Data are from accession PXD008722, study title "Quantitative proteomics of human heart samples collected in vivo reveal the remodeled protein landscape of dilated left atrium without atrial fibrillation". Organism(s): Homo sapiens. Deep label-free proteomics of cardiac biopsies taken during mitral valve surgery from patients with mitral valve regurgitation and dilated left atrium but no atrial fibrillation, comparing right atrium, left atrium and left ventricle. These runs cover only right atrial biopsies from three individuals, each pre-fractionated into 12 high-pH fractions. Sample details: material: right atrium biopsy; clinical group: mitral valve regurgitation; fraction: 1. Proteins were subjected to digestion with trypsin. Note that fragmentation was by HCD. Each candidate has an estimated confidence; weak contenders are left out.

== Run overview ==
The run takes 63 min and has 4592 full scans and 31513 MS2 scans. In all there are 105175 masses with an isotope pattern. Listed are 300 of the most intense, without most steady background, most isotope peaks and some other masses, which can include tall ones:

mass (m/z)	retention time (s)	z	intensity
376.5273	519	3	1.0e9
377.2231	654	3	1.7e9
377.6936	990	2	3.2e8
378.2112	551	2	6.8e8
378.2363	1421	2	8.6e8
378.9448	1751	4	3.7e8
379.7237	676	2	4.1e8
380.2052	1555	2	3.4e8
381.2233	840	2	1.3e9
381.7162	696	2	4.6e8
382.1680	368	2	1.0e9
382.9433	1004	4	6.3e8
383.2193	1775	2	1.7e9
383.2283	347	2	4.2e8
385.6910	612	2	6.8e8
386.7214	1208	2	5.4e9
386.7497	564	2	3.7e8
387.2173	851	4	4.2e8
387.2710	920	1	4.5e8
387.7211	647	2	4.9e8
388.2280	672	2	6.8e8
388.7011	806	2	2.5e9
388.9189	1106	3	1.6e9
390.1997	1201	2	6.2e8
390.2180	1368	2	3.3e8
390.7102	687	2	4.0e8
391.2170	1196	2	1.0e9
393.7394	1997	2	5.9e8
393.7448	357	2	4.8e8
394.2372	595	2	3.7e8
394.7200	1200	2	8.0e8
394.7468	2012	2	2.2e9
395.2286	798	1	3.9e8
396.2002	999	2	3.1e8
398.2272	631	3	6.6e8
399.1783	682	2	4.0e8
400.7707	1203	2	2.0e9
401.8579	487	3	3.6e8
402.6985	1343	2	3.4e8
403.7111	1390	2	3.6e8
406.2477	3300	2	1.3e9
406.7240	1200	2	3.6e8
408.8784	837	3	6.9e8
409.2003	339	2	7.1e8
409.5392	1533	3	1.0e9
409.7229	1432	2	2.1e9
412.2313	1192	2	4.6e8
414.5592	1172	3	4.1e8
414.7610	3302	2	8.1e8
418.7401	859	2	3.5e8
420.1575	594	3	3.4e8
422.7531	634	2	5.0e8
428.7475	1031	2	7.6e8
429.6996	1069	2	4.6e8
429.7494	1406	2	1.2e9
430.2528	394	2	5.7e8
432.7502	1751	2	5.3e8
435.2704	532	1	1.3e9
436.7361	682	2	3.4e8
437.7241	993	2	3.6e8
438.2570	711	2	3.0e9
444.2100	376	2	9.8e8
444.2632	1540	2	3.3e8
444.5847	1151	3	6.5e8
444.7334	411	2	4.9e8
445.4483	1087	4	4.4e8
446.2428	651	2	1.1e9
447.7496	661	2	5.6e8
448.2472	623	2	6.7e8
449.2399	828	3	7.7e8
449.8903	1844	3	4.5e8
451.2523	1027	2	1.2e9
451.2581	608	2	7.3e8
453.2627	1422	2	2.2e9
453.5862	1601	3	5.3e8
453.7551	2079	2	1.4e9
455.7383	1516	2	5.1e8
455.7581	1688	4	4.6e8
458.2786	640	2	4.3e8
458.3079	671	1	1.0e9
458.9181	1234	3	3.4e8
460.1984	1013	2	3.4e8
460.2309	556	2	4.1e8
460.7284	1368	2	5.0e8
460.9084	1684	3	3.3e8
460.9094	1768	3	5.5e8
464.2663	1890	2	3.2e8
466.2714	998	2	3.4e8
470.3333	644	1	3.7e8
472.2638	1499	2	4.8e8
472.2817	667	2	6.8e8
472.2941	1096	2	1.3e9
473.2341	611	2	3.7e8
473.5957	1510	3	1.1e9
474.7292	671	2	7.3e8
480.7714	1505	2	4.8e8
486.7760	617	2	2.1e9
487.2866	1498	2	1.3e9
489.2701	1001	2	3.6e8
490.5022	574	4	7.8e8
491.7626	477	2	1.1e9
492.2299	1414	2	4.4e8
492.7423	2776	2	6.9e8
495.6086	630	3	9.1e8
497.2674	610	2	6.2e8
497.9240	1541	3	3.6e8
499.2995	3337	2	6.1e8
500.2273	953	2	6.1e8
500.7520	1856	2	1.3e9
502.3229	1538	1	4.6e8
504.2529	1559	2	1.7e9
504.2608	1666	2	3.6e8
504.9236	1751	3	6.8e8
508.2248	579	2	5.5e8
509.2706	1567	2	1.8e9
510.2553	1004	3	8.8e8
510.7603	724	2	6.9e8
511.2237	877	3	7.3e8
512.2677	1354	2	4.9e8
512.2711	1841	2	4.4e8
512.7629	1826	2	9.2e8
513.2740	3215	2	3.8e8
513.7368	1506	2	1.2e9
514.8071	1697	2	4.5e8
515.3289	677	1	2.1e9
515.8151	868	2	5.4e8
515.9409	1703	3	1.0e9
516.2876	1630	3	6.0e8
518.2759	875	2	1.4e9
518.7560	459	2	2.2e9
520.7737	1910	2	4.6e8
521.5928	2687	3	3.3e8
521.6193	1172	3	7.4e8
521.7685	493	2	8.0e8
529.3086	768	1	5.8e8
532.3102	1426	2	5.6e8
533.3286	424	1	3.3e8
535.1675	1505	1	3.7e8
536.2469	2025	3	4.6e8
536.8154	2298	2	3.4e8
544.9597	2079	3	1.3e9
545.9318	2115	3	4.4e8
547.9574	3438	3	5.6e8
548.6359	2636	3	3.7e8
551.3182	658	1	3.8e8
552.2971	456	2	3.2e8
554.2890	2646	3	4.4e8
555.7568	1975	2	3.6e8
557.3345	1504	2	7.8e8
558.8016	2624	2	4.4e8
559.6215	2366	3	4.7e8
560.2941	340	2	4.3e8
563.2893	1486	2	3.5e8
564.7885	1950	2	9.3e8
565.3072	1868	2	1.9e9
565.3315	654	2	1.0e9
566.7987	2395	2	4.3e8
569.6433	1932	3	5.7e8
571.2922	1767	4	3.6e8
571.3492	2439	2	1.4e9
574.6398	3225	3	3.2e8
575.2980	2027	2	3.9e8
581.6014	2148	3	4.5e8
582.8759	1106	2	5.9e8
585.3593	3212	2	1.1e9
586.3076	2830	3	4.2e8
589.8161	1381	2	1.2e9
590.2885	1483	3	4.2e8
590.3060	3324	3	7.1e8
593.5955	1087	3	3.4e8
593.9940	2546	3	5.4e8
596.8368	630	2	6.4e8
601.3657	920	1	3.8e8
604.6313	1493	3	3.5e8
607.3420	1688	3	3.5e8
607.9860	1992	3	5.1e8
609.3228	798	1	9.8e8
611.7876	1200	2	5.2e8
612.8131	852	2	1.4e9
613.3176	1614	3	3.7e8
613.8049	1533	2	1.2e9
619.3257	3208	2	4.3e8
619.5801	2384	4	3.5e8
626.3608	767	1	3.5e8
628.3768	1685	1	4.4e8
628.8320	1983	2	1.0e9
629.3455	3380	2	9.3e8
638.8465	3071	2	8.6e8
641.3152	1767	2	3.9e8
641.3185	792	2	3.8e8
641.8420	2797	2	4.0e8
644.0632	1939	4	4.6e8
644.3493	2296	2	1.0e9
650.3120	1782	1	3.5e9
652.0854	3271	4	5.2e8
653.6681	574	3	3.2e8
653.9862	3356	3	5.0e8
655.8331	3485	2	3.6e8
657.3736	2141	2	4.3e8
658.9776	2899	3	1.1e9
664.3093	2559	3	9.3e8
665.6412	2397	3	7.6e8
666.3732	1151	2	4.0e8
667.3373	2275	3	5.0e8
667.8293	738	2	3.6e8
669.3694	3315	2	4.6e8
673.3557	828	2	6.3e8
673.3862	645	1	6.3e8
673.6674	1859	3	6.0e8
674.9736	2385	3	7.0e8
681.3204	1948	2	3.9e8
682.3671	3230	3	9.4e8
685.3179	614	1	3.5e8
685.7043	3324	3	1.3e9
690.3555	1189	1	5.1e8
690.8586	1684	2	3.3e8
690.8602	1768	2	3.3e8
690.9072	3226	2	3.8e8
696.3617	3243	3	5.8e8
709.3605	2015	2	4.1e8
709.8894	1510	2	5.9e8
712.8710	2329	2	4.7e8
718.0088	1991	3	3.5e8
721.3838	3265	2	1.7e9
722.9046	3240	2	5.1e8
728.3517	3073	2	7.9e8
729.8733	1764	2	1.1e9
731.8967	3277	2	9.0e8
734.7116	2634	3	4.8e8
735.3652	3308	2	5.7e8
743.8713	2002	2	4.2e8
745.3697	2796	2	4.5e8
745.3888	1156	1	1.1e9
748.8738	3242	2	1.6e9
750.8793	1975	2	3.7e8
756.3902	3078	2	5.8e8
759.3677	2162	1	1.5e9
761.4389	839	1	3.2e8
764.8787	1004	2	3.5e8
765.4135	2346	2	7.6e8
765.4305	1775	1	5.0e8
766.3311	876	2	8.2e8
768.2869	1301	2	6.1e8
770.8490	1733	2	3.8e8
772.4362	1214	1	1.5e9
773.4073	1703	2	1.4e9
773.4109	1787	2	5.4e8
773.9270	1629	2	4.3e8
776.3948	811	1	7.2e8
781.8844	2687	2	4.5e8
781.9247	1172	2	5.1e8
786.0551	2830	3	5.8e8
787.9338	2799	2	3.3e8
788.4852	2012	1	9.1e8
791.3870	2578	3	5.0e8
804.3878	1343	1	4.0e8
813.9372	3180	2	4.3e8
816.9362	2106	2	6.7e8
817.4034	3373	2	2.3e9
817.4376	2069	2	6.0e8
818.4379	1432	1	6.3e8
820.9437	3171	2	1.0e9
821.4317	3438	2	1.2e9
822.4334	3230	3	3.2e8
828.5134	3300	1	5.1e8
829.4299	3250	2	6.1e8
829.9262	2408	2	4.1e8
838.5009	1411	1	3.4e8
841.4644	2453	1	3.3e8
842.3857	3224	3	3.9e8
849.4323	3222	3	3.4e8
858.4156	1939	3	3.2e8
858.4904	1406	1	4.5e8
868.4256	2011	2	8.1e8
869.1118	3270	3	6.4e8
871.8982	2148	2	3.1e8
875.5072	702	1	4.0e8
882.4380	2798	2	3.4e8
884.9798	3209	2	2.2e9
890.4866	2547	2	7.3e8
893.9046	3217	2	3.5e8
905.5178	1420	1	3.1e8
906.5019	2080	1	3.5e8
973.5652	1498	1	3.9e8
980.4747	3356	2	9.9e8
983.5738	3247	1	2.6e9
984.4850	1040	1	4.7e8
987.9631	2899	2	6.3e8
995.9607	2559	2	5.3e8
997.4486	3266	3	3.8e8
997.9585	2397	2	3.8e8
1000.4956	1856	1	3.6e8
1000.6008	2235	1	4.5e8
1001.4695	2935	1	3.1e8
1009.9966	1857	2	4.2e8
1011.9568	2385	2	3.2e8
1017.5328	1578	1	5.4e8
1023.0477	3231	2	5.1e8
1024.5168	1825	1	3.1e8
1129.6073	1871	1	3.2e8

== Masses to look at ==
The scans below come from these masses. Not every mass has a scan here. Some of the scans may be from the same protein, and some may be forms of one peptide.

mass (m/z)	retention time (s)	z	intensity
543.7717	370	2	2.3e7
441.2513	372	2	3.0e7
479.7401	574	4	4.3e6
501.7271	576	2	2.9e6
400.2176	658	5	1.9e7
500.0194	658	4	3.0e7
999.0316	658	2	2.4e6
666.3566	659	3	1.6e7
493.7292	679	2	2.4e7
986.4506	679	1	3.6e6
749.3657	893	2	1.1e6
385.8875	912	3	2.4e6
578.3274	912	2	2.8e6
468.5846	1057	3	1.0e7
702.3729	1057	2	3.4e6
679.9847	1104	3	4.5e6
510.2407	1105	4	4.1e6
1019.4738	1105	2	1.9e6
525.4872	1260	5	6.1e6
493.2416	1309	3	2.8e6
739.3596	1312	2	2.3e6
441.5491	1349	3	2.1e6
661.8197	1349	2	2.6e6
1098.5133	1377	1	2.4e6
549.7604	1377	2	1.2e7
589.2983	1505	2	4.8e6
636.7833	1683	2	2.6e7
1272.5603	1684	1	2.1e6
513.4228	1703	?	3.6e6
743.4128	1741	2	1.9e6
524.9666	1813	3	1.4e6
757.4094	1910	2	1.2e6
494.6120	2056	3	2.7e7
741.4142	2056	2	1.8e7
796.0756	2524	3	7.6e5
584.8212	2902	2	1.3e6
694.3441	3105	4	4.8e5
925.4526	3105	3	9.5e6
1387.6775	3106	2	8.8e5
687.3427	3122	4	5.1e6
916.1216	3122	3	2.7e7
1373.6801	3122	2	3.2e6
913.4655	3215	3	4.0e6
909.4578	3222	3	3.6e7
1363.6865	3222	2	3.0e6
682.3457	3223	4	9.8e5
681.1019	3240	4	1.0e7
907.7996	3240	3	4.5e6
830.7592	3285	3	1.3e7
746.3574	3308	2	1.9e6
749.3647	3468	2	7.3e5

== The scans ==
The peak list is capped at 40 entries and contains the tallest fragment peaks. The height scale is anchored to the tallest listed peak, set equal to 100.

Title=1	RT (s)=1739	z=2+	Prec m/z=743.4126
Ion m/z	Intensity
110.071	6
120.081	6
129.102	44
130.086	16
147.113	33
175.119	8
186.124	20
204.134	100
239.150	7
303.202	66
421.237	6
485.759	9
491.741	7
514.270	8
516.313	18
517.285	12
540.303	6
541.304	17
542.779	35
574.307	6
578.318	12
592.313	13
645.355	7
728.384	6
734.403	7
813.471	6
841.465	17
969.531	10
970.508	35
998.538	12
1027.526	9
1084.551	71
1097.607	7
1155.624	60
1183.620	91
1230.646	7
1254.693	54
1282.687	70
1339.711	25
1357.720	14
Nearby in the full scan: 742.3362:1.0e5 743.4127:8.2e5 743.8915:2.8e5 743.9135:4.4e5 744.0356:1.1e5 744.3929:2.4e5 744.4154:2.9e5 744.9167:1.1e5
Marked peaks: no assignments
Peptide matches: not identified

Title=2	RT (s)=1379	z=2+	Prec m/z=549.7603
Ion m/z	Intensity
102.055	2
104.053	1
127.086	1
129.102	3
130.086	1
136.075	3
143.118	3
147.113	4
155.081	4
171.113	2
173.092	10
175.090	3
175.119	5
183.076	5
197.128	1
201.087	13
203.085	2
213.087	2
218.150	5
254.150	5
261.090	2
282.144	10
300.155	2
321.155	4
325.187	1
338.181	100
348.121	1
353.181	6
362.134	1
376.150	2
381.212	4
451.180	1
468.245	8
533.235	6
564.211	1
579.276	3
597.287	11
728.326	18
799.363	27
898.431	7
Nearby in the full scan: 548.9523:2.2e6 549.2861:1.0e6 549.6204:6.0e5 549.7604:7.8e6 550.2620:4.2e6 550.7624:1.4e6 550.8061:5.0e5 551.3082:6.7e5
Marked peaks:
- y(7), 799.36
- y(6), 728.33
- b(2), 201.09
- y(5), 597.29
- b(3)-H2O, 282.14
- a(2), 173.09
- y(4), 468.25
- y(8), 898.43
- b(4)-H2O, 353.18
- y(2), 218.15
- b(2)-H2O, 183.08
- y(3), 381.21
- y(1), 147.11
- int(AV-CO), 143.12
- y(1)-H2O, 129.10
- imm Y, 136.08
- y(5)-H2O, 579.28
- int(AM-CO), 175.09
- int(AV), 171.11
- b(3), 300.16
- int(AM), 203.09
- a(1), 102.06
- int(ME), 261.09
- y(1)-NH3, 130.09
- int(MES), 348.12
- int(ESYA), 451.18
- imm M, 104.05
Peptide matches:
* EAVAMESYAK: 0.99

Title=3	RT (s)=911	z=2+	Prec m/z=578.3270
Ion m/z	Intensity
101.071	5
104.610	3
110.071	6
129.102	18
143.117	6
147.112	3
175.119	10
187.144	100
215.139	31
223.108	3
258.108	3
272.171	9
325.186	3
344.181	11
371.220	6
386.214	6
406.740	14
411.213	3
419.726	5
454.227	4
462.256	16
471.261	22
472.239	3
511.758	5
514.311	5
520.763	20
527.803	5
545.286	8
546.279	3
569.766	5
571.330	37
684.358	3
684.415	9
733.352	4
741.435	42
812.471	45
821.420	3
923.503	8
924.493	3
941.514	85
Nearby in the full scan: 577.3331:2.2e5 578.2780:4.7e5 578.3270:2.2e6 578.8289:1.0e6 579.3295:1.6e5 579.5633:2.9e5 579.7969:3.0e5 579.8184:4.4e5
Marked peaks:
- a(2), 187.14
- y(9), 941.51
- y(8), 812.47
- y(7), 741.44
- y(5), 571.33
- b(2), 215.14
- y(9)++, 471.26
- y(9)-H2O++, 462.26
- y(8)++, 406.74
- b(3), 344.18
- y(1), 175.12
- y(6), 684.42
- y(2), 272.17
- y(9)-H2O, 923.50
- y(3), 386.21
- y(7)++, 371.22
- y(4), 514.31
- y(10)++, 527.80
- b(5)-H2O, 454.23
- int(EAG), 258.11
- y(9)-NH3, 924.49
- b(5), 472.24
Peptide matches:
* TIEAGIGKNPR: 0.99

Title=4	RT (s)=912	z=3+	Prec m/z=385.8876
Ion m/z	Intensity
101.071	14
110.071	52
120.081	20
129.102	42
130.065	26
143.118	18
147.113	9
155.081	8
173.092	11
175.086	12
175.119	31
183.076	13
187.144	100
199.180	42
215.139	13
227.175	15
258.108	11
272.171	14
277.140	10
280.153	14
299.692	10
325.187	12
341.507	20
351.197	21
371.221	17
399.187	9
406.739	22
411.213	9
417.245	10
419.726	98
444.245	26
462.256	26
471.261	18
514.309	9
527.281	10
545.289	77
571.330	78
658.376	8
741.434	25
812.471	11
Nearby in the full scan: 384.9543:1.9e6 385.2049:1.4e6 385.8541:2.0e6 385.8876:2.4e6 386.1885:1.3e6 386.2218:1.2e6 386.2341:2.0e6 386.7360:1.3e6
The same neutral mass as scan 3, in a different charge state and at about the same time. The peaks in common include scan 3's y(2), y(4), y(5), y(7), y(7)++, y(8), y(8)++ and y(9)++.
Marked peaks:
- a(2), 187.14
- y(5), 571.33
- y(1), 175.12
- y(9)-H2O++, 462.26
- y(7), 741.43
- y(8)++, 406.74
- y(9)++, 471.26
- y(7)++, 371.22
- y(2), 272.17
- b(2), 215.14
- int(EAG), 258.11
- y(8), 812.47
- y(4), 514.31
Peptide matches:
* TIEAGIGKNPR: 0.99

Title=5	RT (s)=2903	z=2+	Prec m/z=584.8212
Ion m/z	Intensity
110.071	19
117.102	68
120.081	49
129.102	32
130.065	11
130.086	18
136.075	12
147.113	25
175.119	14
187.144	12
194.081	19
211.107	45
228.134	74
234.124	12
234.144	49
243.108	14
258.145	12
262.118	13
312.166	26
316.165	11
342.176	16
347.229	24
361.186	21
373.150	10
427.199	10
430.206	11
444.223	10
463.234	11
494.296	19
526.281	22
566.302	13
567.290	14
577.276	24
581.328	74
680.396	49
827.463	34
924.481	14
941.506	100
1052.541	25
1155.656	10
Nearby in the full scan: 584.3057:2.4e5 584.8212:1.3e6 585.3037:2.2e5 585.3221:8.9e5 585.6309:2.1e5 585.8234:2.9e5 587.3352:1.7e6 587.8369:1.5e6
Marked peaks:
- y(8), 941.51
- y(5), 581.33
- b(2), 228.13
- imm F, 120.08
- y(2), 234.14
- y(6), 680.40
- b(2)-NH3, 211.11
- y(7), 827.46
- y(1)-H2O, 129.10
- y(1), 147.11
- y(9)-NH3, 1052.54
- y(3), 347.23
- y(9)-H2O++, 526.28
- int(NFV), 361.19
- y(4), 494.30
- y(1)-NH3, 130.09
- b(3), 342.18
- int(QN), 243.11
- y(8)-NH3, 924.48
- int(NF), 262.12
- int(NF-CO), 234.12
Peptide matches:
* VQNFVSFISK: 0.99

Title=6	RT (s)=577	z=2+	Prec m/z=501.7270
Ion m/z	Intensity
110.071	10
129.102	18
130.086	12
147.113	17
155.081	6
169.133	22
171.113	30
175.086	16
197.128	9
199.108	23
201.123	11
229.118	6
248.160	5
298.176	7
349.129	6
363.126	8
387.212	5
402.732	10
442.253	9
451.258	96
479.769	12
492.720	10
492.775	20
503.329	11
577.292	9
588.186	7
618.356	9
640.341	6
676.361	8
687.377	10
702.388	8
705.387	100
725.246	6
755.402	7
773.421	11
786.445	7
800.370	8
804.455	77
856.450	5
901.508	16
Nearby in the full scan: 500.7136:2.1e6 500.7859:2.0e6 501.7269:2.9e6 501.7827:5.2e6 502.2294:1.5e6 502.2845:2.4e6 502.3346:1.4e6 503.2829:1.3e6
Marked peaks:
- y(1)-H2O, 129.10
- y(1), 147.11
- a(1), 175.09
- y(1)-NH3, 130.09
- imm H, 110.07
- p-H2O++, 492.72
- y(6), 800.37
- b(5)-H2O++, 363.13
- b(4)-H2O, 588.19
- b(5)-H2O, 725.25
- y(5), 640.34
Peptide matches:
* W(ox)C(cam)NEHLK: 0.40
* something unlisted: 0.60

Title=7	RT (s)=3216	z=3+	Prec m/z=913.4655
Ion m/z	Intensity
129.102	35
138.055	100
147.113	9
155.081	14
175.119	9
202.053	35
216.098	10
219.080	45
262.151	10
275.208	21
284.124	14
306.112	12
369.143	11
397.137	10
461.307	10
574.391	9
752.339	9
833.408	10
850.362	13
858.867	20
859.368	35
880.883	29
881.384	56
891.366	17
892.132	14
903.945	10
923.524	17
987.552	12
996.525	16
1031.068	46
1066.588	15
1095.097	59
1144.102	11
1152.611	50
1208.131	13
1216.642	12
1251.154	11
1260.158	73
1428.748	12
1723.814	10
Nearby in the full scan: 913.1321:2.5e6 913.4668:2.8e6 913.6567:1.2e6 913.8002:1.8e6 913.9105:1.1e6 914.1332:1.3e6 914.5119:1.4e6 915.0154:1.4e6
Marked peaks:
- y(22)++, 1260.16
- y(19)++, 1095.10
- y(20)++, 1152.61
- y(17)++, 1031.07
- b(2), 219.08
- y(1)-H2O, 129.10
- y(2), 275.21
- y(15)++, 923.52
- y(18)++, 1066.59
- b(2)-CH4SO, 155.08
- y(21)-NH3++, 1208.13
- y(16)++, 987.55
- y(21)++, 1216.64
- b(3), 306.11
- y(20)-NH3++, 1144.10
- y(22)-H2O++, 1251.15
- int(SQ), 216.10
- y(4), 461.31
- y(1), 147.11
- y(5), 574.39
Peptide matches:
* AM(ox)SQDGASQFQEVIRQELELSVKK via the M+1 peak: 0.99

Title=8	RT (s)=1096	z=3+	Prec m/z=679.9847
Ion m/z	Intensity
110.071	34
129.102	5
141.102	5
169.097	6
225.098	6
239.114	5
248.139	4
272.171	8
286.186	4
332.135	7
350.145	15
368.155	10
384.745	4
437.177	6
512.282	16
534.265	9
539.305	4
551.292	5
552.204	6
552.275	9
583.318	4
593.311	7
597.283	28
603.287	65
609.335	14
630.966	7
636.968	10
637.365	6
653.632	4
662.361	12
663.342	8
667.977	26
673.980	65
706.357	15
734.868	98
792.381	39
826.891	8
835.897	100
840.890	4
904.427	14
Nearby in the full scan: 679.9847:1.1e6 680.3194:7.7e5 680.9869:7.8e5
Marked peaks:
- y(14)++, 835.90
- y(12)++, 734.87
- y(15)+++, 603.29
- p-H2O+++, 673.98
- y(13)++, 792.38
- imm H, 110.07
- b(3)-H2O, 350.15
- y(11)++, 706.36
- y(15)++, 904.43
- y(16)+++, 636.97
- b(3), 368.16
- y(2), 272.17
- y(14)-H2O++, 826.89
- y(9)++, 593.31
- b(4)-H2O, 437.18
- b(5)-H2O, 552.20
- int(HS), 225.10
- int(TH), 239.11
- y(4)-NH3, 539.31
- y(6)++, 384.75
Peptide matches:
* ETHSDGPEQC(cam)ELVQRPR: 0.99

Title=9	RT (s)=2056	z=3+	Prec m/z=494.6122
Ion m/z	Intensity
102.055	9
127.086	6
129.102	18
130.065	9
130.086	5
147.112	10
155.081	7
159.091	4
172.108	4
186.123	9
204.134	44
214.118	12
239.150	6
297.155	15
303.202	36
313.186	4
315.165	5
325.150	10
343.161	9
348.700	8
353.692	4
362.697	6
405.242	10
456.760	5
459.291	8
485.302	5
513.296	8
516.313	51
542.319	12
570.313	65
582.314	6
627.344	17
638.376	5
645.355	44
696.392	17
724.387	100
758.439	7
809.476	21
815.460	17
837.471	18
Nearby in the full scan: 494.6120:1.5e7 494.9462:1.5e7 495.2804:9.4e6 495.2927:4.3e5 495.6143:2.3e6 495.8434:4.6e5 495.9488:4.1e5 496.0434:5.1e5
Marked peaks:
- b(7), 724.39
- b(5), 570.31
- y(6), 516.31
- y(7), 645.36
- y(2), 204.13
- y(3), 303.20
- a(8), 809.48
- y(1)-H2O, 129.10
- b(8), 837.47
- y(9), 815.46
- a(7), 696.39
- y(7)-H2O, 627.34
- int(GGV), 214.12
- a(5), 542.32
- y(1), 147.11
- imm E, 102.06
- int(EGGV), 343.16
- y(2)-H2O, 186.12
- b(4), 513.30
- y(5), 459.29
- y(8), 758.44
- int(GP), 155.08
- b(2)-NH3, 239.15
- b(7)++, 362.70
- int(GP-CO), 127.09
- y(1)-NH3, 130.09
- y(10)++, 456.76
- imm W, 159.09
- int(GGVV), 313.19
- b(7)-H2O++, 353.69
Peptide matches:
* VRAWGPGLEGGVVGK: 0.99

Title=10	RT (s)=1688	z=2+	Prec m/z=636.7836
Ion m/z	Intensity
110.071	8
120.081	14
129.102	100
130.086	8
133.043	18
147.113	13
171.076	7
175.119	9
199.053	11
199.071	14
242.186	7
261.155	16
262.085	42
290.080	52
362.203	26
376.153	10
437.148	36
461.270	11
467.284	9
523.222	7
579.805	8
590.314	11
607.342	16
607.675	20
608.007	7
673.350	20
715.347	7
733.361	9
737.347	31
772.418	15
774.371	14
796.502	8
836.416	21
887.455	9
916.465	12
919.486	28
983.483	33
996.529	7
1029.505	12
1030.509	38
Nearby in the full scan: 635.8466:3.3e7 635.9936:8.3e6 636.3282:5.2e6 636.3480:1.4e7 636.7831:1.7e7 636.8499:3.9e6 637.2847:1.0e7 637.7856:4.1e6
Marked peaks:
- y(1)-H2O, 129.10
- b(2), 290.08
- a(2), 262.09
- b(3), 437.15
- y(8), 983.48
- y(6), 737.35
- y(8)-CH4SO, 919.49
- y(3), 362.20
- y(7), 836.42
- y(6)-CH4SO, 673.35
- a(1), 133.04
- y(2), 261.16
- y(7)-CH4SO, 772.42
- imm F, 120.08
- y(1), 147.11
- y(4), 461.27
- y(5), 590.31
- int(VM(ox)E), 376.15
- y(1)-NH3, 130.09
- int(EFVM(ox)), 523.22
Peptide matches:
* C(cam)EFVM(ox)EVTNK: 0.99

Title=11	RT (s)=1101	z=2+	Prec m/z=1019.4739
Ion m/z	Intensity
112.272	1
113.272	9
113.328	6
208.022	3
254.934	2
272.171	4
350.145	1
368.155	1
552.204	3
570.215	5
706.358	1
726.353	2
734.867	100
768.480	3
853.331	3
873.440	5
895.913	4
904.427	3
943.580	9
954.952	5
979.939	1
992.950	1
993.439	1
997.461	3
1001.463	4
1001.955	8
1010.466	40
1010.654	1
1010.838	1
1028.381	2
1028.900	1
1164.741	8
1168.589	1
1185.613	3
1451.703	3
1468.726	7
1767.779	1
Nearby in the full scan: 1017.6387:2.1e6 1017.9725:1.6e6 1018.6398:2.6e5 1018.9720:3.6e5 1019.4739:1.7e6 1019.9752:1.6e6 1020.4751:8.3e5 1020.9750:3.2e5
The same neutral mass as scan 8, in a different charge state and at about the same time. Recurring here: that scan's b(3), y(2), y(11)++, y(12)++ and y(15)++.
Marked peaks:
- y(12)++, 734.87
- p-H2O++, 1010.47
- y(12), 1468.73
- b(5), 570.22
- y(16)++, 954.95
- y(2), 272.17
- y(15)-NH3++, 895.91
- y(9), 1185.61
- y(15)++, 904.43
- y(6), 768.48
- b(5)-H2O, 552.20
- y(12)-NH3, 1451.70
- b(8), 853.33
- y(12)-NH3++, 726.35
- y(9)-NH3, 1168.59
- y(11)++, 706.36
- b(3), 368.16
- b(3)-H2O, 350.15
Peptide matches:
* ETHSDGPEQC(cam)ELVQRPR: 0.99

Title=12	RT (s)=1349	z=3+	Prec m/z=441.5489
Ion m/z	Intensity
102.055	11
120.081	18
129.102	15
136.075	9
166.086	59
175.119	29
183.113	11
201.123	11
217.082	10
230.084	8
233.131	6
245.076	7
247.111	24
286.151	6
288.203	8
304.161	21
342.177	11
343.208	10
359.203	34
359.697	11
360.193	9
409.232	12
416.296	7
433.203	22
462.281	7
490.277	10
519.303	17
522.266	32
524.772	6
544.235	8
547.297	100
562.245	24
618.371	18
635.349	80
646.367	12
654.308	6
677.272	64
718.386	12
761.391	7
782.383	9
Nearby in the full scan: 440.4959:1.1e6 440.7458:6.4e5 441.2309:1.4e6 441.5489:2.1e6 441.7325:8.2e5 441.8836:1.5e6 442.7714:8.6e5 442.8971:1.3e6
Marked peaks:
- b(5), 547.30
- y(5), 677.27
- y(1), 175.12
- y(4), 562.25
- y(3), 433.20
- y(2), 304.16
- a(6), 618.37
- b(2)-NH3++, 120.08
- a(5), 519.30
- b(6), 646.37
- imm E, 102.06
- b(4), 490.28
- b(3), 343.21
- int(DE-CO), 217.08
- y(4)-H2O, 544.24
- a(4), 462.28
- b(7), 761.39
- int(DE), 245.08
- y(2)-H2O, 286.15
Peptide matches:
* RVSFGVDEEER: 0.99

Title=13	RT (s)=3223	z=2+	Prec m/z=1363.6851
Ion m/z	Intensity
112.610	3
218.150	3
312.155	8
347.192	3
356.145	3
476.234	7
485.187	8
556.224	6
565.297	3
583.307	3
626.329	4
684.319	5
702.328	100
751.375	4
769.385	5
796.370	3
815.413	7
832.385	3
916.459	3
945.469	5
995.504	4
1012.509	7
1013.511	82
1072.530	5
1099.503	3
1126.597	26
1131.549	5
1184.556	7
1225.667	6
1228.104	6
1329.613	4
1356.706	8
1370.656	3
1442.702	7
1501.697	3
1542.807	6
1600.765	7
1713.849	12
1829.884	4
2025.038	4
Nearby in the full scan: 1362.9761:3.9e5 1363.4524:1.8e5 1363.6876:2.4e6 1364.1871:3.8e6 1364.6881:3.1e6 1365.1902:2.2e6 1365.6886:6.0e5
Marked peaks:
- y(6), 702.33
- y(9), 1013.51
- y(10), 1126.60
- b(16), 1713.85
- int(PVD), 312.16
- y(12), 1356.71
- int(PEEE), 485.19
- y(7), 815.41
- b(9), 1012.51
- b(11), 1184.56
- b(15), 1600.77
- y(4), 476.23
- int(PEEEA), 556.22
- y(14), 1542.81
- y(11), 1225.67
- y(22)++, 1228.10
- y(6)-H2O, 684.32
- b(7), 769.39
- y(19)++, 1072.53
- y(9)-H2O, 995.50
- b(19), 2025.04
- y(17), 1829.88
- b(7)-H2O, 751.38
- int(PVDWK), 626.33
- y(8), 916.46
- b(6)-H2O, 565.30
- y(3), 347.19
- y(2), 218.15
- b(6), 583.31
- int(PEE), 356.15
- b(14), 1501.70
- b(13), 1370.66
Peptide matches:
* VATPVDWKDGDSVMVLPTIPEEEAK: 0.99

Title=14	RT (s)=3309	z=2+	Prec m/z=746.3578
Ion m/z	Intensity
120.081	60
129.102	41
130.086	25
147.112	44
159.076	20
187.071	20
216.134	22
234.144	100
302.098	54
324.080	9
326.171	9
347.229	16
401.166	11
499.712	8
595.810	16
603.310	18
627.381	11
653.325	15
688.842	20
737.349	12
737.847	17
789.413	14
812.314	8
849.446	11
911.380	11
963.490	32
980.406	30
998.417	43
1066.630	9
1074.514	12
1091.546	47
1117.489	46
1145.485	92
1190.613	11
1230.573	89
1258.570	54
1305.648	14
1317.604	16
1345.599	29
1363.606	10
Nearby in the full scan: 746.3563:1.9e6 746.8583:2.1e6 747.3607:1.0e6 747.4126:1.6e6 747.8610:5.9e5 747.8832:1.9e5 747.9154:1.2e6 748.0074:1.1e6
Marked peaks: no assignments
Peptide matches: no peptide assigned

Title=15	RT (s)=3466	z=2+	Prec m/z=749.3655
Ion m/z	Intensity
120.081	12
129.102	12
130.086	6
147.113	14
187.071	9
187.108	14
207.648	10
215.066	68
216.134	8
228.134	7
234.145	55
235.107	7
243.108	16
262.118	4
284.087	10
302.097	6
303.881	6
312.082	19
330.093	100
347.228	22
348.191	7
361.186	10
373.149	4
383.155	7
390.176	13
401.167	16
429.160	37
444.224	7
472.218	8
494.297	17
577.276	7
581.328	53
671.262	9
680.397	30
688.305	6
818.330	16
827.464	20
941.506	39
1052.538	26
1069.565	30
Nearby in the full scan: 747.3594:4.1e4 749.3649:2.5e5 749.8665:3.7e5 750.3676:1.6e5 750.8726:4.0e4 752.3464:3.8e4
Compared with scan 5, this peptide measures about 329.09 Da heavier. Shared peaks include that scan's y(1), y(2), y(3), y(4), y(5), y(6), y(7) and y(8). Shifted by that mass: scan 5's b(3) to 671.26 (b(6) here).
Marked peaks:
- b(3), 330.09
- b(2), 215.07
- y(2), 234.15
- y(5), 581.33
- y(8), 941.51
- b(4), 429.16
- y(6), 680.40
- y(9), 1069.57
- y(9)-NH3, 1052.54
- y(3), 347.23
- y(7), 827.46
- b(3)-H2O, 312.08
- y(4), 494.30
- a(4), 401.17
- b(7), 818.33
- int(QN), 243.11
- y(1), 147.11
- int(VS), 187.11
- int(QNF), 390.18
- imm F, 120.08
- y(1)-H2O, 129.10
- int(NFV), 361.19
- a(2), 187.07
- b(6), 671.26
- y(2)-H2O, 216.13
- int(VQ), 228.13
- int(SF), 235.11
- int(SFI), 348.19
- a(3), 302.10
- y(1)-NH3, 130.09
- int(NF), 262.12
Peptide matches:
* (fo)-DADVQNFVSFISK: 0.90

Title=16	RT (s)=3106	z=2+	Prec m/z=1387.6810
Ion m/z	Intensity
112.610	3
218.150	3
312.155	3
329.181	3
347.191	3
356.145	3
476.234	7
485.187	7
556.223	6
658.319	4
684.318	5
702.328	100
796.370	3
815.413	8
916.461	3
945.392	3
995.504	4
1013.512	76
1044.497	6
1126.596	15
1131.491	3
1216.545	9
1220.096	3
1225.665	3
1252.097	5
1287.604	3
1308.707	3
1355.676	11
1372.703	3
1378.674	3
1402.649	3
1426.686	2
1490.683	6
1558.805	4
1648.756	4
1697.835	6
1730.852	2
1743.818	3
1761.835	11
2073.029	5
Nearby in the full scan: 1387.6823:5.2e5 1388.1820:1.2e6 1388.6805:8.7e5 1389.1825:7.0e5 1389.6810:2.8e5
Against scan 13, the neutral mass is about 47.99 Da heavier. The peaks in common include scan 13's y(3), y(4), y(6), y(7), y(8), y(9), y(10) and y(11). Moved by the same mass, divided by the ion's charge: scan 13's b(15) to 1648.76, b(16) to 1761.84, b(19) to 2073.03, y(22)++ to 1252.10.
Marked peaks:
- y(6), 702.33
- y(9), 1013.51
- y(10), 1126.60
- b(16), 1761.84
- y(12)-NH3, 1355.68
- b(11), 1216.55
- y(7), 815.41
- int(PEEE), 485.19
- y(4), 476.23
- int(PEEEA), 556.22
- b(9), 1044.50
- b(16)-CH4SO, 1697.84
- y(22)++, 1252.10
- y(6)-H2O, 684.32
- b(19), 2073.03
- int(PVDW(diox)K), 658.32
- y(14), 1558.81
- y(9)-H2O, 995.50
- b(15), 1648.76
- b(13), 1402.65
- y(3), 347.19
- y(12), 1372.70
- p-H2O++, 1378.67
- y(11), 1225.67
- y(22)-CH4SO++, 1220.10
- y(12)-CH4SO, 1308.71
- int(PVD), 312.16
- int(PEE), 356.15
- y(3)-H2O, 329.18
- y(8), 916.46
- b(16)-H2O, 1743.82
- y(2), 218.15
- y(16), 1730.85
Peptide matches:
* VATPVDW(diox)KDGDSVM(ox)VLPTIPEEEAK: 0.85
* something unlisted: 0.15

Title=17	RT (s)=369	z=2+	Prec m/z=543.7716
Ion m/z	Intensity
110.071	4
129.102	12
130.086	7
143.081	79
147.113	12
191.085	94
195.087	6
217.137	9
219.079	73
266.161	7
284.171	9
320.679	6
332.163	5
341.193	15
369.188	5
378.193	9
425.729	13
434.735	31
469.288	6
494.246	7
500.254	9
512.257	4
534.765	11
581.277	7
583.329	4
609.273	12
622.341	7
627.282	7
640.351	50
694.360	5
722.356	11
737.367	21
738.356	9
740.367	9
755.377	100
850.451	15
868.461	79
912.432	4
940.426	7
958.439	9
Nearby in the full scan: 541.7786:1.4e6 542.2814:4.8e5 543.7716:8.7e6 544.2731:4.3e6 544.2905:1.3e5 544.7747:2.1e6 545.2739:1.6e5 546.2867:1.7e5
Marked peaks:
- y(7), 755.38
- a(2), 191.09
- y(8), 868.46
- b(2), 219.08
- y(6), 640.35
- y(8)++, 434.74
- y(7)-H2O, 737.37
- y(3), 341.19
- y(8)-H2O, 850.45
- y(8)-H2O++, 425.73
- y(1)-H2O, 129.10
- y(1), 147.11
- p-H2O++, 534.77
- y(9)++, 500.25
- y(7)++, 378.19
- y(2), 284.17
- y(7)-NH3, 738.36
- y(1)-NH3, 130.09
- y(2)-H2O, 266.16
- b(9), 940.43
- y(4), 469.29
- int(GH), 195.09
- y(6)++, 320.68
- b(3), 332.16
- y(7)-H2O++, 369.19
- imm H, 110.07
- y(5), 583.33
- a(9), 912.43
Peptide matches:
* SMIDGNKGHK: 0.99

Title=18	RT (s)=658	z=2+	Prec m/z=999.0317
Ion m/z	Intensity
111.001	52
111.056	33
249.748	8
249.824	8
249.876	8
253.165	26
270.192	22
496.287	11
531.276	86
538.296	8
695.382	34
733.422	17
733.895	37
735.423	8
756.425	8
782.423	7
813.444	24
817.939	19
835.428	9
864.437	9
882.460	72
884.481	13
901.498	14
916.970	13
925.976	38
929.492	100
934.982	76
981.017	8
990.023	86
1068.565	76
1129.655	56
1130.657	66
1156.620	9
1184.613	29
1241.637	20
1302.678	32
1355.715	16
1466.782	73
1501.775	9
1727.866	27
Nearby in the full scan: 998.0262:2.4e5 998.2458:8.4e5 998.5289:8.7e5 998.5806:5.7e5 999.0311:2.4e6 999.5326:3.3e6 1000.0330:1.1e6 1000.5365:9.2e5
Marked peaks:
- b(8), 929.49
- y(5), 531.28
- p-H2O++, 990.02
- y(11), 1068.57
- b(14), 1466.78
- b(17)++, 882.46
- b(18)++, 925.98
- b(14)++, 733.90
- b(6), 695.38
- y(13), 1302.68
- b(11), 1184.61
- y(17), 1727.87
- b(2)-NH3, 253.17
- y(8), 813.44
- b(2), 270.19
- b(12), 1241.64
- b(16)++, 817.94
- a(8), 901.50
- y(9), 884.48
- b(18)-H2O++, 916.97
- b(4), 496.29
- y(15), 1501.78
- y(17)++, 864.44
- a(11), 1156.62
- y(7), 756.43
- int(PSAGPK), 538.30
- b(15)++, 782.42
Peptide matches:
* LRPEAQPHPSAGPKPAESK: 0.99

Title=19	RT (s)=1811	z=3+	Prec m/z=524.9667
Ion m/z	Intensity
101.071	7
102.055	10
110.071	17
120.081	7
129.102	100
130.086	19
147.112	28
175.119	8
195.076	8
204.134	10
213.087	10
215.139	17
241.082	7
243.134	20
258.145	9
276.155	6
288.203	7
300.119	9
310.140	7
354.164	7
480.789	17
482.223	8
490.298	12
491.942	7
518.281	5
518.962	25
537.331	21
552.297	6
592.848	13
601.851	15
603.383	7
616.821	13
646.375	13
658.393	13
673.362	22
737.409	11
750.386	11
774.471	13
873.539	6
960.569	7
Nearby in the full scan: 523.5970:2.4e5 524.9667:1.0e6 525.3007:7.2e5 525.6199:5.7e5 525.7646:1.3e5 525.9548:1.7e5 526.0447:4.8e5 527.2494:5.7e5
Marked peaks:
- y(1)-H2O, 129.10
- y(1), 147.11
- p-H2O+++, 518.96
- y(9)++, 537.33
- int(EL), 243.13
- y(1)-NH3, 130.09
- y(8)++, 480.79
- int(EL-CO), 215.14
- y(10)++, 601.85
- y(11)++, 658.39
- y(6), 774.47
- y(10)-H2O++, 592.85
- y(5), 646.38
- imm E, 102.06
- y(2)-H2O, 258.15
- b(4)-H2O, 482.22
- b(2)-NH3, 241.08
- y(8), 960.57
- a(1), 101.07
- b(3)-NH3, 354.16
- y(2), 276.16
- y(7), 873.54
- y(4), 518.28
Peptide matches:
* QELELSVKKELEK: 0.99

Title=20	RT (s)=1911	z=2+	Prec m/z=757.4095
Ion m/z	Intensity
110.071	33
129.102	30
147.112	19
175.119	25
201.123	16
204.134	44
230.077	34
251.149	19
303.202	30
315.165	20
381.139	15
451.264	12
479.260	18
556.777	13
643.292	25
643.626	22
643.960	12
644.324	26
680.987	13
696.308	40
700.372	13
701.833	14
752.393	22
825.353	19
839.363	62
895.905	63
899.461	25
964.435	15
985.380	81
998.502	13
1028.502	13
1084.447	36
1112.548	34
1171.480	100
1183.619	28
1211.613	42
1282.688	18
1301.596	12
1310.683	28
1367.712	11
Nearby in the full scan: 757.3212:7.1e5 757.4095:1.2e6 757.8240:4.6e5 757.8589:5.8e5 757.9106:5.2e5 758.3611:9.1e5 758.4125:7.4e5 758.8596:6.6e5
Marked peaks:
- y(2), 204.13
- b(12), 1211.61
- b(11), 1112.55
- y(3), 303.20
- y(1)-H2O, 129.10
- b(13), 1310.68
- a(12), 1183.62
- y(1), 147.11
- a(13), 1282.69
- b(9), 998.50
- b(11)++, 556.78
- b(14), 1367.71
Peptide matches:
* VRAW(diox)GPGLEGGVVGK: 0.35
* something unlisted: 0.65

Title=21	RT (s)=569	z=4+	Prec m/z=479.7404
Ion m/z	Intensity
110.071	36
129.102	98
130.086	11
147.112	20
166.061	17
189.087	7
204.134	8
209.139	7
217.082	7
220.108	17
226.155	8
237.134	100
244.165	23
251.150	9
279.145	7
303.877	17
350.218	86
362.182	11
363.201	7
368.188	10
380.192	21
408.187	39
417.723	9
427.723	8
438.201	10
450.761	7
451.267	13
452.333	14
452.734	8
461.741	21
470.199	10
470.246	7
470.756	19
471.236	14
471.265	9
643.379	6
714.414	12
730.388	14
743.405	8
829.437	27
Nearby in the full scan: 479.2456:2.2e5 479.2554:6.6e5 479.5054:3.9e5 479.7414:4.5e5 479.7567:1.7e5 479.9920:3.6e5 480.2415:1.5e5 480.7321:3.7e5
Marked peaks: no assignments
Peptide matches: no peptide assigned

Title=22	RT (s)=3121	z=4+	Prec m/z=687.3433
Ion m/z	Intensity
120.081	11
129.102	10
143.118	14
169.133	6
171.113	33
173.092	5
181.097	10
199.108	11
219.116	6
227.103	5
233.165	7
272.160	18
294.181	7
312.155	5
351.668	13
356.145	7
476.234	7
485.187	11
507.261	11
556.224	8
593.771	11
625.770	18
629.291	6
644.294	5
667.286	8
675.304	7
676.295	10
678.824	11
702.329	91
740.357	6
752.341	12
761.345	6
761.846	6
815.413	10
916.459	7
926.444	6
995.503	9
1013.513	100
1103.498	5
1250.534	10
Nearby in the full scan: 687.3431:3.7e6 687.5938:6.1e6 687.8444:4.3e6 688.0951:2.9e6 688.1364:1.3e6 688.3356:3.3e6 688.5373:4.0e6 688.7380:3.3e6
Marked peaks:
- y(9), 1013.51
- y(6), 702.33
- b(2), 171.11
- b(3), 272.16
- a(2), 143.12
- y(6)++, 351.67
- b(14)-H2O++, 752.34
- int(PEEE), 485.19
- b(13)-H2O++, 678.82
- y(9)++, 507.26
- int(TP), 199.11
- int(TP-H2O), 181.10
- y(1)-H2O, 129.10
- y(7), 815.41
- y(9)-H2O, 995.50
- int(PEEEA), 556.22
- y(4), 476.23
- y(8), 916.46
- int(PEE), 356.15
- b(12)-H2O++, 629.29
- b(14)++ 13C, 761.85
- b(14)++, 761.35
- int(PE), 227.10
- int(PVD), 312.16
- int(AT), 173.09
Peptide matches:
* VATPVDW(kyn)KDGDSVM(ox)VLPTIPEEEAK: 0.30
* something unlisted: 0.70

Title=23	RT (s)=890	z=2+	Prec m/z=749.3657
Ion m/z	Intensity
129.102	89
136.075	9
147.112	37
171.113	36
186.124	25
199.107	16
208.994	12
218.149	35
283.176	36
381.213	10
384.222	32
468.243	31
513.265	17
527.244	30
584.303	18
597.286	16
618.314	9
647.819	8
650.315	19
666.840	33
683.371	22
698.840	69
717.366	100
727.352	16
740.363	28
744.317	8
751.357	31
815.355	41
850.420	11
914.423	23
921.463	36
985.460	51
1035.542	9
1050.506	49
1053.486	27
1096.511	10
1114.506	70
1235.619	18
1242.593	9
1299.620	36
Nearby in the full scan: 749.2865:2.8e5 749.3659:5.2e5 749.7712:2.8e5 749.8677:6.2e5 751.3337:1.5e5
Relative to scan 2, the neutral mass is about 399.21 Da heavier. Recurring here: scan 2's y(1), y(2), y(3), y(4) and y(5).
Marked peaks:
- p-CH4SO++, 717.37
- y(1)-H2O, 129.10
- y(10), 1114.51
- y(13)++, 698.84
- y(9), 985.46
- y(10)-CH4SO, 1050.51
- y(7), 815.36
- y(1), 147.11
- int(PGK), 283.18
- a(2), 171.11
- y(12), 1299.62
- y(9)-CH4SO, 921.46
- y(2), 218.15
- y(13)-CH4SO++, 666.84
- b(4), 384.22
- y(4), 468.24
- y(7)-CH4SO, 751.36
- p-H2O++, 740.36
- int(GK), 186.12
- y(8), 914.42
- b(7), 683.37
- y(12)++, 650.32
- b(6), 584.30
- y(12)-CH4SO, 1235.62
- b(5), 513.27
- y(5), 597.29
- b(2), 199.11
- y(3), 381.21
- y(12)-CH4SO++, 618.31
- imm Y, 136.08
- y(11), 1242.59
- y(6), 744.32
Peptide matches:
* TPGKEAVAM(ox)ESYAK: 0.99

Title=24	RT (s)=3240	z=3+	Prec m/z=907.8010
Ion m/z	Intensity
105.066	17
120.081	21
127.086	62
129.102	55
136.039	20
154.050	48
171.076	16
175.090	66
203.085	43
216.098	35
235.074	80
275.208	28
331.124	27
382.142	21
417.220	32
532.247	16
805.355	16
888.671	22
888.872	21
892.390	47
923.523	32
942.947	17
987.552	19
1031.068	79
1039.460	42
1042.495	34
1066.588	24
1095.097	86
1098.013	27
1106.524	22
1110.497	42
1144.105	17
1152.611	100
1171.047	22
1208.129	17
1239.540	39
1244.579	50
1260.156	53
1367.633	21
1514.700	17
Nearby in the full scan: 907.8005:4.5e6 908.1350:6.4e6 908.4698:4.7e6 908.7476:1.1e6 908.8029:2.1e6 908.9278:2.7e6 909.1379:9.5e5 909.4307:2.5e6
Marked peaks:
- y(20)++, 1152.61
- y(19)++, 1095.10
- y(17)++, 1031.07
- a(2), 175.09
- y(1)-H2O, 129.10
- y(22)++, 1260.16
- b(2), 203.09
- int(SQ), 216.10
- y(15)++, 923.52
- y(2), 275.21
- int(SQD), 331.12
- y(18)++, 1066.59
- imm F, 120.08
- y(16)++, 987.55
- y(20)-NH3++, 1144.11
- y(21)-NH3++, 1208.13
Peptide matches:
* AMSQDGASQFQEVIRQELELSVKK: 0.90

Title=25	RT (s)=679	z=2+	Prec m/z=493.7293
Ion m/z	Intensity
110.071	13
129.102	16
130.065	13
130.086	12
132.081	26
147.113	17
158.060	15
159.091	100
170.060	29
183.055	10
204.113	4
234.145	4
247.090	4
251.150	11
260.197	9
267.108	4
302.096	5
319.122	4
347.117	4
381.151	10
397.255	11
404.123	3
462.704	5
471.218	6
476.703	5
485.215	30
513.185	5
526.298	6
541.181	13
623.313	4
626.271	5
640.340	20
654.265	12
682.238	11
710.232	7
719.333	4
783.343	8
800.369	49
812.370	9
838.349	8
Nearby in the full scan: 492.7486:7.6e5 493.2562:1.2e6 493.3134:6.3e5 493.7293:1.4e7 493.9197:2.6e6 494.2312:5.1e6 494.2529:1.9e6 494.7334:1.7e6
Marked peaks:
- imm W, 159.09
- y(6), 800.37
- p-NH3++, 485.22
- y(5), 640.34
- y(1), 147.11
- y(1)-H2O, 129.10
- imm H, 110.07
- int(C(cam)NEH), 541.18
- y(1)-NH3, 130.09
- y(3), 397.26
- int(HL), 251.15
- int(NEH), 381.15
- y(2), 260.20
- y(6)-NH3, 783.34
- b(5)-NH3, 710.23
- y(4), 526.30
- b(2), 347.12
- int(EH), 267.11
- y(5)-NH3, 623.31
- a(2), 319.12
- int(C(cam)NE), 404.12
Peptide matches:
* WC(cam)NEHLK: 0.99

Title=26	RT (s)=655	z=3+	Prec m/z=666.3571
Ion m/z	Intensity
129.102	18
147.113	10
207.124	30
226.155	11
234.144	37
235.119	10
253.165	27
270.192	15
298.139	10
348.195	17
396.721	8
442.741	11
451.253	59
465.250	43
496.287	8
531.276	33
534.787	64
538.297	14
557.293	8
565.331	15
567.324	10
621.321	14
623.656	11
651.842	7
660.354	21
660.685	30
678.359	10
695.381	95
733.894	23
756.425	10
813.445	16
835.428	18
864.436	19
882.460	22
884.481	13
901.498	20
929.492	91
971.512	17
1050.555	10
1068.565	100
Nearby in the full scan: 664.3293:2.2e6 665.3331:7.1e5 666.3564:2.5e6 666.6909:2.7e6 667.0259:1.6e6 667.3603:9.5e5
Same neutral mass as scan 18, at another charge and at about the same time. Recurring here: that scan's b(14)++, b(17)++, y(5), y(7), y(8), y(9), y(11) and y(17)++.
Marked peaks:
- y(11), 1068.57
- b(6), 695.38
- b(8), 929.49
- y(11)++, 534.79
- b(8)++, 465.25
- y(2), 234.14
- y(5), 531.28
- int(PH-CO), 207.12
- p-NH3+++, 660.69
- b(2)-NH3, 253.17
- b(14)++, 733.89
- b(17)++, 882.46
- p-H2O+++, 660.35
- a(8), 901.50
- y(17)++, 864.44
- y(1)-H2O, 129.10
- y(10), 971.51
- b(6)++, 348.20
- y(8), 813.45
- b(2), 270.19
- b(12)++, 621.32
- int(PSAGPK), 538.30
- y(9), 884.48
- int(PK), 226.16
- y(9)++, 442.74
- y(11)-H2O, 1050.56
- b(6)-NH3, 678.36
- y(1), 147.11
- int(PEA), 298.14
- b(5), 567.32
- y(7), 756.43
- int(PH), 235.12
- b(10)++, 557.29
- b(7)++, 396.72
- b(4), 496.29
- y(13)++, 651.84
Peptide matches:
* LRPEAQPHPSAGPKPAESK: 0.99

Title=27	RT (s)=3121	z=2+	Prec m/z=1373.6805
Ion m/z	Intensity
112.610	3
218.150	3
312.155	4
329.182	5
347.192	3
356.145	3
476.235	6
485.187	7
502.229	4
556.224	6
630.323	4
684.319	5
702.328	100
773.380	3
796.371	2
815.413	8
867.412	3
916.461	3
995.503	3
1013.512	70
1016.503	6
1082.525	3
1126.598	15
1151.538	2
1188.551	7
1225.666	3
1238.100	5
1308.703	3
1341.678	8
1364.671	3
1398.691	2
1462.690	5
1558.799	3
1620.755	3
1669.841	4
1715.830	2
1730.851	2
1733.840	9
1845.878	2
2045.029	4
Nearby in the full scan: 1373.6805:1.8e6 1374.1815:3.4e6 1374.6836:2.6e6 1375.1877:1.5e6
Relative to scan 13, the neutral mass is about 19.99 Da heavier. The peaks in common include scan 13's y(3), y(4), y(6), y(7), y(8), y(9), y(10) and y(11). Moved by the same mass, divided by the ion's charge: that scan's b(15) to 1620.76, b(16) to 1733.84, b(19) to 2045.03, y(19)++ to 1082.53, y(22)++ to 1238.10.
Marked peaks:
- y(6), 702.33
- y(9), 1013.51
- y(10), 1126.60
- b(16), 1733.84
- y(7), 815.41
- p-CH4SO++, 1341.68
- b(11), 1188.55
- int(PEEE), 485.19
- b(9), 1016.50
- int(PEEEA), 556.22
- y(4), 476.24
- y(22)++, 1238.10
- y(6)-H2O, 684.32
- y(3)-H2O, 329.18
- int(PVD), 312.16
- int(PVDW(kyn)K), 630.32
- b(19), 2045.03
- b(16)-CH4SO, 1669.84
- int(PVDW(kyn)), 502.23
- y(14), 1558.80
- y(9)-H2O, 995.50
- y(3), 347.19
- int(PEE), 356.15
- y(8), 916.46
- y(2), 218.15
- y(12)-CH4SO, 1308.70
- y(19)++, 1082.53
- y(11), 1225.67
- b(15), 1620.76
- p-H2O++, 1364.67
- b(7), 773.38
- y(16), 1730.85
- y(17), 1845.88
- b(16)-H2O, 1715.83
Peptide matches:
* VATPVDW(kyn)KDGDSVM(ox)VLPTIPEEEAK: 0.90

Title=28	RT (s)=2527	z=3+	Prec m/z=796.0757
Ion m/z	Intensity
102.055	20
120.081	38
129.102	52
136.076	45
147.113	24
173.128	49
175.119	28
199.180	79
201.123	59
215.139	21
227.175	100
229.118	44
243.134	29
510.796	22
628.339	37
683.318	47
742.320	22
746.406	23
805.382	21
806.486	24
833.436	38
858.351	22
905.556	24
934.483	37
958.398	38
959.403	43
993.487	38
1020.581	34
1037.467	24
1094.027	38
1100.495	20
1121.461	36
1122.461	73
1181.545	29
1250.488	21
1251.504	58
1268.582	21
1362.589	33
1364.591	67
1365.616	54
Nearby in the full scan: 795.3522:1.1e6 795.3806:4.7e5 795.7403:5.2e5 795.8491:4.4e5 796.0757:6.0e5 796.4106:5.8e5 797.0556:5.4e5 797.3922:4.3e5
Marked peaks:
- y(1)-H2O, 129.10
- y(14)++, 683.32
- y(9), 833.44
- y(10), 934.48
- b(10), 1020.58
- y(12), 1181.55
- b(8), 806.49
- b(9), 905.56
- y(1), 147.11
- y(8), 746.41
- b(10)++, 510.80
- y(13), 1268.58
Peptide matches:
* GHKLSVLAVDPSSC(cam)TSGGSLLGDK via the M+1 peak: 0.90

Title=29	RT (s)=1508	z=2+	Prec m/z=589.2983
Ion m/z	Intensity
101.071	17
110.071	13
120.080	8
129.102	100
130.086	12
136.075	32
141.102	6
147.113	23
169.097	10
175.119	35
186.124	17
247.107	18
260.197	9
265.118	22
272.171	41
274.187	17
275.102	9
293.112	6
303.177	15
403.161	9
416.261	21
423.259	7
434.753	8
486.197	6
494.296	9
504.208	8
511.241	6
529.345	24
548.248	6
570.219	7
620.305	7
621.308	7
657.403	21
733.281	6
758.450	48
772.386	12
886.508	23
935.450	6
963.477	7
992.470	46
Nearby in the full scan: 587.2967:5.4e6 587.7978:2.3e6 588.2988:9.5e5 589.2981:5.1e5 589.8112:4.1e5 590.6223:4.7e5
Marked peaks:
- y(1)-H2O, 129.10
- y(8), 992.47
- imm Y, 136.08
- y(1), 147.11
- b(2), 186.12
- y(6), 772.39
- y(1)-NH3, 130.09
- b(2)-NH3, 169.10
- y(2), 260.20
- y(4), 494.30
- y(3), 423.26
- y(7), 935.45
Peptide matches:
* GKGYYDAYLK: 0.99

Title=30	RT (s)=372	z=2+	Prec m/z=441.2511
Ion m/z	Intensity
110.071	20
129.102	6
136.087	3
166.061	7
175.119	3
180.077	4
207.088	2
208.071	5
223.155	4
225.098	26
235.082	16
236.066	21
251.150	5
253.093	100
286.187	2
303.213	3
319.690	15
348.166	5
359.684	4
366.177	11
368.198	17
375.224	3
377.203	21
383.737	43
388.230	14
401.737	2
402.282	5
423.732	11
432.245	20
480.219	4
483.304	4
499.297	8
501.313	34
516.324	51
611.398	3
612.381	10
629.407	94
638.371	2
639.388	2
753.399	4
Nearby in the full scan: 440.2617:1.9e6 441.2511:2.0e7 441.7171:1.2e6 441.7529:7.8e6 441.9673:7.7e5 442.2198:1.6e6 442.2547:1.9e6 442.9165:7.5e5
Marked peaks:
- b(2), 253.09
- y(5), 629.41
- y(4), 516.32
- y(6)++, 383.74
- a(2), 225.10
- p-H2O++, 432.25
- imm H, 110.07
- b(6)++, 368.20
- b(2)-H2O, 235.08
- b(3), 366.18
- y(5)-NH3, 612.38
- y(4)-NH3, 499.30
- y(1)-H2O, 129.10
- y(3), 402.28
- b(3)-H2O, 348.17
- int(HL), 251.15
- int(LNVR), 483.30
- int(HL-CO), 223.16
- b(6)-NH3++, 359.68
- b(4), 480.22
- y(2), 303.21
- y(6)-NH3++, 375.22
- y(2)-NH3, 286.19
Peptide matches:
* DHLNVRK: 0.99

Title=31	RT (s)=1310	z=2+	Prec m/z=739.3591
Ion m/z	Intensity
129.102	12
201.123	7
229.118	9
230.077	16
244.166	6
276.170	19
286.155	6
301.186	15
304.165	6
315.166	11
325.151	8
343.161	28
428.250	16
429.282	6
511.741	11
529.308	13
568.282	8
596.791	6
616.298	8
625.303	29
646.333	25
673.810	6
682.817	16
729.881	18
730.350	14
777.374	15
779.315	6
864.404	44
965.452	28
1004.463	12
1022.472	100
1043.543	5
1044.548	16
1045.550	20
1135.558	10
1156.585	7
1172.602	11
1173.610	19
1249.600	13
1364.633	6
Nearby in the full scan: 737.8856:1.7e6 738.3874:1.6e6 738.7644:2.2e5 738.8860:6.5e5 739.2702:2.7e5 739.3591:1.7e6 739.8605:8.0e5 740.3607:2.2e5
Marked peaks:
- y(10), 1022.47
- y(8), 864.40
- y(13)++, 625.30
- b(4), 343.16
- y(9), 965.45
- y(6), 646.33
- int(N(deam)GG), 230.08
- y(14)++, 682.82
- y(7), 777.37
- y(3), 301.19
- p-H2O++, 730.35
- y(13), 1249.60
- y(1)-H2O, 129.10
- y(10)-H2O, 1004.46
- y(10)++, 511.74
- a(4), 315.17
- y(11), 1135.56
- b(2), 229.12
- y(11)++, 568.28
- y(13)-H2O++, 616.30
- b(4)-H2O, 325.15
- a(2), 201.12
- y(14), 1364.63
- y(4), 429.28
- y(2), 244.17
- y(12)++, 596.79
- y(14)-H2O++, 673.81
Peptide matches:
* LN(deam)GGLGTSMGC(cam)KGPK: 0.99

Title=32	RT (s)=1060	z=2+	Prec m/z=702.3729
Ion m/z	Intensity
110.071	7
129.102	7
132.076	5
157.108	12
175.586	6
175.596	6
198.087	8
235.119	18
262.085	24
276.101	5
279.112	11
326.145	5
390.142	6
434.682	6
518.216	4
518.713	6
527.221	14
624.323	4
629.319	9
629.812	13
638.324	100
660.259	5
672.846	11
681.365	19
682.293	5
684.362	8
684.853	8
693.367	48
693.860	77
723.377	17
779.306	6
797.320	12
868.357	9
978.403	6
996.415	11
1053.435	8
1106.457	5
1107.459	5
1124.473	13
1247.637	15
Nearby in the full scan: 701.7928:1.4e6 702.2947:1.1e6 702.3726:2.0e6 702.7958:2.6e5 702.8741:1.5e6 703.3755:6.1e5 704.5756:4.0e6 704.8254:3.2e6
Marked peaks:
- p-NH3++, 693.86
- p-H2O++, 693.37
- y(6), 681.37
- b(7), 723.38
- y(12), 1247.64
- b(12)++, 629.32
- y(1)-H2O, 129.10
- y(12)++, 624.32
Peptide matches:
* RPSGIPDRFSGSK: 0.90

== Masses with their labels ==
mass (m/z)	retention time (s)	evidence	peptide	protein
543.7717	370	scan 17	SMIDGNKGHK	CACNA2D2
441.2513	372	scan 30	DHLNVRK	ACAD8
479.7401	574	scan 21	not assigned	-
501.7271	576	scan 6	W(ox)C(cam)NEHLK (only a guess)	FLNA (or a close relative), if the peptide is right
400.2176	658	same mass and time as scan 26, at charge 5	LRPEAQPHPSAGPKPAESK	TJP1
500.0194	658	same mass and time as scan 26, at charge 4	LRPEAQPHPSAGPKPAESK	TJP1
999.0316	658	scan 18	LRPEAQPHPSAGPKPAESK	TJP1
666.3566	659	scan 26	LRPEAQPHPSAGPKPAESK	TJP1
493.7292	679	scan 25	WC(cam)NEHLK	FLNA (or a close relative)
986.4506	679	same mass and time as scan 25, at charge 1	WC(cam)NEHLK	FLNA (or a close relative)
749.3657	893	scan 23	TPGKEAVAM(ox)ESYAK	CCT2
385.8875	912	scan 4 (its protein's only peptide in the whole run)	TIEAGIGKNPR	ARHGAP5 (rests on one peptide)
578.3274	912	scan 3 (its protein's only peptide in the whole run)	TIEAGIGKNPR	ARHGAP5 (rests on one peptide)
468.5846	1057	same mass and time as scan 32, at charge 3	RPSGIPDRFSGSK	IGLV1-51
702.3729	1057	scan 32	RPSGIPDRFSGSK	IGLV1-51
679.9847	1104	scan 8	ETHSDGPEQC(cam)ELVQRPR	CACNA2D2
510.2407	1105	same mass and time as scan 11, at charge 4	ETHSDGPEQC(cam)ELVQRPR	CACNA2D2
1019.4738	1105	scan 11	ETHSDGPEQC(cam)ELVQRPR	CACNA2D2
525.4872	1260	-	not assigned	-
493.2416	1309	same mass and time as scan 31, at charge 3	LN(deam)GGLGTSMGC(cam)KGPK	UGP2
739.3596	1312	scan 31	LN(deam)GGLGTSMGC(cam)KGPK	UGP2
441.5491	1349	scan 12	RVSFGVDEEER	CHCHD6
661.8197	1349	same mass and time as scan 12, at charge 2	RVSFGVDEEER	CHCHD6
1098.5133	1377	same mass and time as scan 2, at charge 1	EAVAMESYAK	CCT2
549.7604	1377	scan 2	EAVAMESYAK	CCT2
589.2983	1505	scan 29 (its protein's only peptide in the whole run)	GKGYYDAYLK	MTHFS (rests on one peptide)
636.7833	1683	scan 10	C(cam)EFVM(ox)EVTNK	UGP2
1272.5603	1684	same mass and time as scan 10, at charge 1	C(cam)EFVM(ox)EVTNK	UGP2
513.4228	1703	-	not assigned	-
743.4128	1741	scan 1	not assigned	-
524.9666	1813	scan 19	QELELSVKKELEK	UGP2
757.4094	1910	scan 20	VRAW(diox)GPGLEGGVVGK (only a guess)	FLNA, if the peptide is right
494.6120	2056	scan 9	VRAWGPGLEGGVVGK	FLNA
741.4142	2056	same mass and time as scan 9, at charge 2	VRAWGPGLEGGVVGK	FLNA
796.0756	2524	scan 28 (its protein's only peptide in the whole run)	GHKLSVLAVDPSSC(cam)TSGGSLLGDK via the M+1 peak	MMAA (rests on one peptide)
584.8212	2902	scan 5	VQNFVSFISK	ECI1
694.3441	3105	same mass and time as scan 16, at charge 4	VATPVDW(diox)KDGDSVM(ox)VLPTIPEEEAK	PRDX6
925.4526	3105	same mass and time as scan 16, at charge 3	VATPVDW(diox)KDGDSVM(ox)VLPTIPEEEAK	PRDX6
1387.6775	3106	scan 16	VATPVDW(diox)KDGDSVM(ox)VLPTIPEEEAK	PRDX6
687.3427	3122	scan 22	VATPVDW(kyn)KDGDSVM(ox)VLPTIPEEEAK (only a guess)	PRDX6, if the peptide is right
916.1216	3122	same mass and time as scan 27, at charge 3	VATPVDW(kyn)KDGDSVM(ox)VLPTIPEEEAK	PRDX6
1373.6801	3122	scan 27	VATPVDW(kyn)KDGDSVM(ox)VLPTIPEEEAK	PRDX6
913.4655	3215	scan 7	AM(ox)SQDGASQFQEVIRQELELSVKK via the M+1 peak	UGP2
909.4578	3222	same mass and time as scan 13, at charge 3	VATPVDWKDGDSVMVLPTIPEEEAK	PRDX6
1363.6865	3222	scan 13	VATPVDWKDGDSVMVLPTIPEEEAK	PRDX6
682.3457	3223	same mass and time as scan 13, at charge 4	VATPVDWKDGDSVMVLPTIPEEEAK	PRDX6
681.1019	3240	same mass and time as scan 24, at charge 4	AMSQDGASQFQEVIRQELELSVKK	UGP2
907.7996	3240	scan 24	AMSQDGASQFQEVIRQELELSVKK	UGP2
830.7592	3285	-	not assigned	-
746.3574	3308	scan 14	not assigned	-
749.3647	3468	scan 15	(fo)-DADVQNFVSFISK	ECI1

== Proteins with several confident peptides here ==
- Scans 2 and 23: 2 peptides of T-complex protein 1 subunit beta (CCT2, P78371). These scans cover residues 428-441 of its 535 residues.
- Scans 5 and 15: 2 peptides of Enoyl-CoA delta isomerase 1, mitochondrial (ECI1, P42126). These scans cover residues 271-283 of its 302 residues.
- Scans 7, 10, 19, 24 and 31: 4 peptides of UTP--glucose-1-phosphate uridylyltransferase (UGP2, Q16851). These scans cover residues 11-38, 113-127 and 276-285 of its 508 residues.
- Scans 8, 11 and 17: 2 peptides of Voltage-dependent calcium channel subunit alpha-2/delta-2 (CACNA2D2, Q9NY47). These scans cover residues 595-604 and 1074-1090 of its 1150 residues.
- Scans 9 and 25: 2 peptides of Filamin-A (FLNA, P21333). These scans cover residues 52-58 and 579-593 of its 2647 residues. 1 of the peptides could also come from a close relative. Scans 6 and 20 may belong here too.